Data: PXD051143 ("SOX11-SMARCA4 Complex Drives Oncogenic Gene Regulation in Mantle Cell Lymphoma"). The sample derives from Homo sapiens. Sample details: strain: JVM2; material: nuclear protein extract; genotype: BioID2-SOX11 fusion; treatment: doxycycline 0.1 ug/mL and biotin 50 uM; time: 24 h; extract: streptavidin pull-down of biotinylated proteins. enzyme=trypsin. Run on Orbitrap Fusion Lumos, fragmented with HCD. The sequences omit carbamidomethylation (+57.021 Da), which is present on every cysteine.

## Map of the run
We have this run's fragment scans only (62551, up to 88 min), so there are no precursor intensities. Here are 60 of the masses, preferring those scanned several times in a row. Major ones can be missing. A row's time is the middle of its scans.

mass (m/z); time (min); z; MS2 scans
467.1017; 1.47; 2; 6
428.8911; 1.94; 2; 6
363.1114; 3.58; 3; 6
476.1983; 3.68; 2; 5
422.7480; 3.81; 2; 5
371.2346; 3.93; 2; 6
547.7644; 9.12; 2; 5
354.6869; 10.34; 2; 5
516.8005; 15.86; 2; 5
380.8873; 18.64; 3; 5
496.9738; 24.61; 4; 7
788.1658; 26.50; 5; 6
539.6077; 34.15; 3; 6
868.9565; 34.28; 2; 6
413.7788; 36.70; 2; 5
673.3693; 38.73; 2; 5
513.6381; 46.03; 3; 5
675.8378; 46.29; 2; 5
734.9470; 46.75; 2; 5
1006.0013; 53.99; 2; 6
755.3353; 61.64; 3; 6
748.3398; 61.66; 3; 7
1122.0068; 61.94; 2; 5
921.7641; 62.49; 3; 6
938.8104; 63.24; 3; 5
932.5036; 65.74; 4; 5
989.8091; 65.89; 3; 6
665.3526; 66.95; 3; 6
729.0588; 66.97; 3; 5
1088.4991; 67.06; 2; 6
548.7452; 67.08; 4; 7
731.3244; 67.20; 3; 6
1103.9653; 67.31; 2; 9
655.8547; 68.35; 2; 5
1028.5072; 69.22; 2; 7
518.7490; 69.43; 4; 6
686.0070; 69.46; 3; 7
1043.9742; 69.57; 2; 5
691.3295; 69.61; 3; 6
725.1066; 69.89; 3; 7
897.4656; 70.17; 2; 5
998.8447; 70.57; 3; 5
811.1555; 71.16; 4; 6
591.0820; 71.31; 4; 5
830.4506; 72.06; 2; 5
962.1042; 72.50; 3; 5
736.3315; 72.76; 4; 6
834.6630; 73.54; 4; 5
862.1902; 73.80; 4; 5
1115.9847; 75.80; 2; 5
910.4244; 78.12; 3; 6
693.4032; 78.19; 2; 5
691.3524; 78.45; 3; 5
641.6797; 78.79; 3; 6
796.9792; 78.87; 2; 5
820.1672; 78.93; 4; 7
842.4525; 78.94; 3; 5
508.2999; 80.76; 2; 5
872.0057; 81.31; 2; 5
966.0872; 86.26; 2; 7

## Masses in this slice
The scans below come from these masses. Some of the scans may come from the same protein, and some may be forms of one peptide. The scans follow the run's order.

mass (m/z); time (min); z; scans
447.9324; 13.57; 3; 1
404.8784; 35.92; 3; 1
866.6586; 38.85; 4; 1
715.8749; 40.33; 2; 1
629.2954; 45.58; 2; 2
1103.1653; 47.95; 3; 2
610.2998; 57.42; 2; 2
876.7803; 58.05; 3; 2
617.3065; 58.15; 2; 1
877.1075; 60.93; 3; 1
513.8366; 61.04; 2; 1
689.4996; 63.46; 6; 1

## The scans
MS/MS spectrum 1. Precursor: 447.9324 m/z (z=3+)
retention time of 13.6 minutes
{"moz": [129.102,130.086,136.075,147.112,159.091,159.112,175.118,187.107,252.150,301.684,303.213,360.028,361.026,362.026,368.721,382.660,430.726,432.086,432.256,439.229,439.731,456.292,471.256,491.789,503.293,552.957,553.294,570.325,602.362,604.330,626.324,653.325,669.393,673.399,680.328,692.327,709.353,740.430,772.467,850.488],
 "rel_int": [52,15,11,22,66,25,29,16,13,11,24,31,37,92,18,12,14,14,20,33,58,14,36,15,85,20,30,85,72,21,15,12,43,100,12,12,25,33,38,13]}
Shortlist:
  KAEAAVVAVAEKR, probability 0.99
Protein: Selenoprotein H (SELENOH, Q8IZQ5)
Annotation: 175.118 (y1), 303.213 (y2), 432.256 (y3), 503.293 (y4), 252.150 (y4^2+), 602.362 (y5), 301.684 (y5^2+), 673.399 (y6), 772.467 (y7), 471.256 (b5), 570.325 (b6), 669.393 (b7), 740.430 (b8), 553.294 (b6-NH3)

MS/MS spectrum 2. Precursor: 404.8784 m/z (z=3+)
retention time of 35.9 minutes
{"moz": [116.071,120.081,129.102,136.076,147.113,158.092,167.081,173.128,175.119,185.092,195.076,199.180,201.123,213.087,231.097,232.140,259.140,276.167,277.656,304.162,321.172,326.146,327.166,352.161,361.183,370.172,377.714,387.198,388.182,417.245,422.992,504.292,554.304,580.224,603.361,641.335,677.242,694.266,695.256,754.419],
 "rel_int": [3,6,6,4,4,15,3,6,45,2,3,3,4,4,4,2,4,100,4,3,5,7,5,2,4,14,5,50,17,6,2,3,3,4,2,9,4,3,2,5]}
Shortlist:
  EESLLSHIER, probability 0.99
Protein: Zinc finger protein 516 (ZNF516, Q92618)
Annotation: 175.119 (y1), 304.162 (y2), 417.245 (y3), 554.304 (y4), 277.656 (y4^2+), 641.335 (y5), 321.172 (y5^2+), 754.419 (y6), 377.714 (y6^2+), 158.092 (y1-NH3), 231.097 (a2)

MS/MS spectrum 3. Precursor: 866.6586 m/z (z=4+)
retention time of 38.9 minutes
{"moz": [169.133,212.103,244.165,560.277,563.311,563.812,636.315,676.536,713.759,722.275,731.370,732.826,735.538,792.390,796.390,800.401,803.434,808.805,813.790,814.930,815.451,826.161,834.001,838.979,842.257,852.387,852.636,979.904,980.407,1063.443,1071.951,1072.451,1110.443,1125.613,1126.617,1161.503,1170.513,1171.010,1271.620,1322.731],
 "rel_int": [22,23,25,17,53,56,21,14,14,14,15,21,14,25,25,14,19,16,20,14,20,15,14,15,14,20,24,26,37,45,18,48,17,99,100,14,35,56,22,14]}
Shortlist:
  GHREEEQEDLTKDM(ox)DEPSPVPNVEEVTLPK, probability 0.60
  another sequence or form, probability 0.40
Protein: SWI/SNF complex subunit SMARCC2 (SMARCC2, Q8TAQ2), if the peptide is right
Annotation: 244.165 (y2), 815.451 (y7), 1125.613 (y10), 563.311 (y10^2+), 1110.443 (b9), 979.904 (b16^2+), 1071.951 (b18^2+), 1063.443 (b18-NH3^2+), 1161.503 (b20-NH3^2+), 563.812 (y10^2+ M+1), 980.407 (b16^2+ M+1), 1126.617 (y10 M+1)

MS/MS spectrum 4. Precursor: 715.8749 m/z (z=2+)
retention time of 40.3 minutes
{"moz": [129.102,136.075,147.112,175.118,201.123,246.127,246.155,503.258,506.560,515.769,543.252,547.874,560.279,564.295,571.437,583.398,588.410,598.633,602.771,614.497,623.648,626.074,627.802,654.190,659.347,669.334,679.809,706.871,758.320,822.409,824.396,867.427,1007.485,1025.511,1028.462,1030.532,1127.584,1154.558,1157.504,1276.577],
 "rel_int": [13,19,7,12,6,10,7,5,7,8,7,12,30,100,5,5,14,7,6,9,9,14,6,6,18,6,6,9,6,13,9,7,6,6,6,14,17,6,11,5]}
Shortlist:
  FGVPPAGAGFAPTNK, probability 0.60
  another sequence or form, probability 0.40
Protein: Zinc finger protein 516 (ZNF516, Q92618), if the peptide is right
Annotation: 147.112 (y1), 1030.532 (y11), 515.769 (y11^2+), 1127.584 (y12), 564.295 (y12^2+), 129.102 (y1-H2O), 659.347 (y6-H2O), 706.871 (parent-H2O^2+)

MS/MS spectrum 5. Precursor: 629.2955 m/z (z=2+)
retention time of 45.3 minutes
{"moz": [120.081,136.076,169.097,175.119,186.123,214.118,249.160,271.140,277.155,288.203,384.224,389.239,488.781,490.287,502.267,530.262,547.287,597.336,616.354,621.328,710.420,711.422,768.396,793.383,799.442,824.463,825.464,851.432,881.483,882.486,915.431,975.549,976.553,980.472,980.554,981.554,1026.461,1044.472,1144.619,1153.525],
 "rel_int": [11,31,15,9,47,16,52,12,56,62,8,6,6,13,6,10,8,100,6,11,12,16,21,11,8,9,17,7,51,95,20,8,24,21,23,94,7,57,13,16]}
Shortlist:
  NVEM(ox)FMTIEK, probability 0.99
Protein: SWI/SNF complex subunit SMARCC2 (SMARCC2, Q8TAQ2)
Annotation: 389.239 (y3), 490.287 (y4), 621.328 (y5), 768.396 (y6), 915.431 (y7), 1044.472 (y8), 214.118 (b2), 851.432 (y7-CH4SO), 980.472 (y8-CH4SO), 1026.461 (y8-H2O), 186.123 (a2), 120.081 (imm(F))
Apparently also in the isolation window: IYVGNLPPDIR, 2+, precursor 628.85. Ions: 175.119 (y1), 277.155 (b2), 288.203 (y2), 547.287 (b5), 597.336 (y5), 710.420 (y6), 824.463 (y7), 881.483 (y8), 980.554 (y9)

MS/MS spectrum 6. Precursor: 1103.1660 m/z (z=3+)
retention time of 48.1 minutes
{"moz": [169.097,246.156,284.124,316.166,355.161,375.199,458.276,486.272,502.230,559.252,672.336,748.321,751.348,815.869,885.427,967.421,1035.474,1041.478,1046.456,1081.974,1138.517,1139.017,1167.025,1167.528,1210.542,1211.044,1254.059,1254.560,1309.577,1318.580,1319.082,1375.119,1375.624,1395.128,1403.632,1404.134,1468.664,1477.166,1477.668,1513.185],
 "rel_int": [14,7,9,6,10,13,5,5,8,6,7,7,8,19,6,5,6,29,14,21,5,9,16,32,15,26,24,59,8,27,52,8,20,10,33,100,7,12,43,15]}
Shortlist:
  ADPAFGLESSGIAGTTSDEPERIEESGNDEAR, probability 0.98
Protein: SWI/SNF complex subunit SMARCC2 (SMARCC2, Q8TAQ2)
Annotation: 246.156 (y2), 375.199 (y3), 748.321 (y7), 751.348 (y13^2+), 815.869 (y14^2+), 967.421 (y17^2+), 1046.456 (y19^2+), 1081.974 (y20^2+), 1138.517 (y21^2+), 1167.025 (y22^2+), 1210.542 (y23^2+), 1254.059 (y24^2+), 1318.580 (y25^2+), 1375.119 (y26^2+), 1403.632 (y27^2+), 1477.166 (y28^2+), 284.124 (b3), 355.161 (b4), 502.230 (b5), 559.252 (b6), 672.336 (b7), 1309.577 (y25-H2O^2+), 1395.128 (y27-NH3^2+), 1468.664 (y28-NH3^2+), 169.097 (internal PA), 316.166 (internal PAF), 486.272 (internal PAFGL), 1139.017 (y21^2+ M+1), 1167.528 (y22^2+ M+1), 1211.044 (y23^2+ M+1), 1254.560 (y24^2+ M+1), 1319.082 (y25^2+ M+1), 1375.624 (y26^2+ M+1), 1404.134 (y27^2+ M+1)

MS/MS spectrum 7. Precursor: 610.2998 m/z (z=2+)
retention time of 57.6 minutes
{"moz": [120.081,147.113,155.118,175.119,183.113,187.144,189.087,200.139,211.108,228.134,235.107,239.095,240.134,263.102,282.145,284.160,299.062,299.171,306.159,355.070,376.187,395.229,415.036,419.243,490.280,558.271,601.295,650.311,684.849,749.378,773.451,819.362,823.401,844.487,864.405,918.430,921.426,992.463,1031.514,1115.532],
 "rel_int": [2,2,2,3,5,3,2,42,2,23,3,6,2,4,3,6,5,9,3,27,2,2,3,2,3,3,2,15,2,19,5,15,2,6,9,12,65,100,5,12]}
Shortlist:
  NLAGDVCAIMR, probability 0.99
Protein: SWI/SNF complex subunit SMARCC2 (SMARCC2, Q8TAQ2)
Annotation: 175.119 (y1), 306.159 (y2), 419.243 (y3), 490.280 (y4), 650.311 (y5), 749.378 (y6), 864.405 (y7), 921.426 (y8), 992.463 (y9), 228.134 (b2), 299.171 (b3), 211.108 (b2-NH3), 282.145 (b3-NH3), 200.139 (a2), 601.295 (parent-H2O^2+)

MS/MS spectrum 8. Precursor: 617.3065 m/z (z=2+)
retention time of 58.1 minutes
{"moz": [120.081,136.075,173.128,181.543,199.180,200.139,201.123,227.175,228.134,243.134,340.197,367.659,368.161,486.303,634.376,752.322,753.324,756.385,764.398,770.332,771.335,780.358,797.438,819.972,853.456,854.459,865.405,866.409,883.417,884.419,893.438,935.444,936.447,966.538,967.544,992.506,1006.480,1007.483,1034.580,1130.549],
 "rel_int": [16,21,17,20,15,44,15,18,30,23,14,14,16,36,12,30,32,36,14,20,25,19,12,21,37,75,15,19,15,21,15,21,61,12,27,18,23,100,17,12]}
Shortlist: no reliable match

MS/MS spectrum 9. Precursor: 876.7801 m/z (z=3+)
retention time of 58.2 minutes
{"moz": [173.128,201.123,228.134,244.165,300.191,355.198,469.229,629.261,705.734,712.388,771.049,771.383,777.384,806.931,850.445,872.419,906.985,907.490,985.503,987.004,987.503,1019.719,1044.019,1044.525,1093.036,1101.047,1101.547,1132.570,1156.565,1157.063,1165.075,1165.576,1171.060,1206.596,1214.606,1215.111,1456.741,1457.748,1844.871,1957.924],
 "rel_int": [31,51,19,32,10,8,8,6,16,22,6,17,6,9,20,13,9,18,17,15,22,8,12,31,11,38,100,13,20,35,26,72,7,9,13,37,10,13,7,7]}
Shortlist:
  SLVQNNCLSRPNIFLCPEIEPK, probability 0.99
Protein: SWI/SNF complex subunit SMARCC2 (SMARCC2, Q8TAQ2)
Annotation: 244.165 (y2), 712.388 (y6), 872.419 (y7), 985.503 (y8), 1132.570 (y9), 1456.741 (y12), 806.931 (y13^2+), 850.445 (y14^2+), 906.985 (y15^2+), 987.004 (y16^2+), 1044.019 (y17^2+), 1101.047 (y18^2+), 1165.075 (y19^2+), 1214.606 (y20^2+), 201.123 (b2), 300.191 (b3), 355.198 (y3-H2O), 1156.565 (y19-NH3^2+), 173.128 (a2), 228.134 (internal VQ), 469.229 (internal PEIE), 907.490 (y15^2+ M+1), 987.503 (y16^2+ M+1), 1157.063 (y19-NH3^2+ M+1), 1457.748 (y12 M+1)

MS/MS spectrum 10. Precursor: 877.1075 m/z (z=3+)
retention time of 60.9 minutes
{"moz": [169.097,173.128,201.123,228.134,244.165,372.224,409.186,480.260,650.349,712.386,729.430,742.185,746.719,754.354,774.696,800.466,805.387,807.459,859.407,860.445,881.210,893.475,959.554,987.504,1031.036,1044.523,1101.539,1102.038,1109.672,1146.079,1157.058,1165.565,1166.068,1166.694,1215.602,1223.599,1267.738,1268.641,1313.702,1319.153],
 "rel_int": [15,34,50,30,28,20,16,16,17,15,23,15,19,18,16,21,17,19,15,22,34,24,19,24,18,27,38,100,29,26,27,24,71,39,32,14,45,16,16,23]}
Shortlist:
  SLVQNNCLSRPN(deam)IFLCPEIEPK, probability 0.35
  another sequence or form, probability 0.65
Protein: SWI/SNF complex subunit SMARCC2 (SMARCC2, Q8TAQ2), if the peptide is right
Annotation: 244.165 (y2), 712.386 (y6), 1044.523 (y17^2+), 1101.539 (y18^2+), 1165.565 (y19^2+), 201.123 (b2), 1157.058 (y19-NH3^2+), 173.128 (a2), 1102.038 (y18^2+ M+1)

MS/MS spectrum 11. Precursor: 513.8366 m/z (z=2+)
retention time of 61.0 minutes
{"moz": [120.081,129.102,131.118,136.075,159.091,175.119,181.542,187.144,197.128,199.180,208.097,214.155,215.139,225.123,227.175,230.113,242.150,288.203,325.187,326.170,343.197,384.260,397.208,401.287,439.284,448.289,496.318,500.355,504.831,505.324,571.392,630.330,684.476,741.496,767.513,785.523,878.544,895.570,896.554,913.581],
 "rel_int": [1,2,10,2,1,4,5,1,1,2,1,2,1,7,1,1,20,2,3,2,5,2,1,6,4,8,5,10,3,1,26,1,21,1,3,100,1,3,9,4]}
Shortlist:
  LQTLAVLLR, probability 0.99
Protein: Helicase SRCAP (SRCAP, Q6ZRS2)
Annotation: 175.119 (y1), 288.203 (y2), 401.287 (y3), 500.355 (y4), 571.392 (y5), 684.476 (y6), 785.523 (y7), 913.581 (y8), 242.150 (b2), 343.197 (b3), 384.260 (y3-NH3), 767.513 (y7-H2O), 895.570 (y8-H2O), 896.554 (y8-NH3), 448.289 (y8-H2O^2+), 225.123 (b2-NH3), 325.187 (b3-H2O), 326.170 (b3-NH3), 214.155 (a2), 504.831 (parent-H2O^2+), 505.324 (parent-NH3^2+), 187.144 (internal TL-CO), 197.128 (internal TL-H2O), 199.180 (internal LL-CO), 215.139 (internal TL), 227.175 (internal LL), 230.113 (internal QT)

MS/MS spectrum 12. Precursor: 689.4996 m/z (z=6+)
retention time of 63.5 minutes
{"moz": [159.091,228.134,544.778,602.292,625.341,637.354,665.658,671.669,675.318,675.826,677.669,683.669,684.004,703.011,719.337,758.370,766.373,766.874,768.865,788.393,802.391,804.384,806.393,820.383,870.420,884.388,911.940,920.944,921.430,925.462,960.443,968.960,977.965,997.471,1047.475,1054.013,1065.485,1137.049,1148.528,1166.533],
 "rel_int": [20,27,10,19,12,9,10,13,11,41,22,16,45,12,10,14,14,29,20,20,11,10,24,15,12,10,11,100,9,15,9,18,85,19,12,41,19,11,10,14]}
Shortlist:
  NPDLHEDNVTEQTHHIIIPSYAAWFDYNSVHAIER, probability 0.90
Protein: SWI/SNF complex subunit SMARCC2 (SMARCC2, Q8TAQ2)
Annotation: 625.341 (y5), 544.778 (y9^2+), 602.292 (y10^2+), 675.826 (y11^2+), 768.865 (y12^2+), 804.384 (y13^2+), 921.430 (y15^2+), 884.388 (b15^2+), 997.471 (b17^2+), 1054.013 (b18^2+), 703.011 (b18^3+), 1137.049 (b20-H2O^2+), 159.091 (imm(W))

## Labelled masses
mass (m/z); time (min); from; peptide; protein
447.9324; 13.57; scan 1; KAEAAVVAVAEKR; SELENOH
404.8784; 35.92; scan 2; EESLLSHIER; ZNF516
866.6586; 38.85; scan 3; GHREEEQEDLTKDM(ox)DEPSPVPNVEEVTLPK (uncertain); SMARCC2, if the peptide is right
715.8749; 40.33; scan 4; FGVPPAGAGFAPTNK (uncertain); ZNF516, if the peptide is right
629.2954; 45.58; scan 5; NVEM(ox)FMTIEK; SMARCC2
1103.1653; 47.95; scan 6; ADPAFGLESSGIAGTTSDEPERIEESGNDEAR; SMARCC2
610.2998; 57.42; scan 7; NLAGDVCAIMR; SMARCC2
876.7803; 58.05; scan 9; SLVQNNCLSRPNIFLCPEIEPK; SMARCC2
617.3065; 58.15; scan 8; unknown; -
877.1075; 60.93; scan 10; SLVQNNCLSRPN(deam)IFLCPEIEPK (only a guess); SMARCC2, if the peptide is right
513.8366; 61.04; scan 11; LQTLAVLLR; SRCAP
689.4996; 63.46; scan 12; NPDLHEDNVTEQTHHIIIPSYAAWFDYNSVHAIER; SMARCC2

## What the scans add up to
- Scans 5, 6, 7, 9 and 12: 5 peptides of SWI/SNF complex subunit SMARCC2 (SMARCC2, Q8TAQ2). These scans cover residues 120-151, 409-443, 489-499 and 729-760 of its 1214 residues. Scans 3 and 10 may belong here too.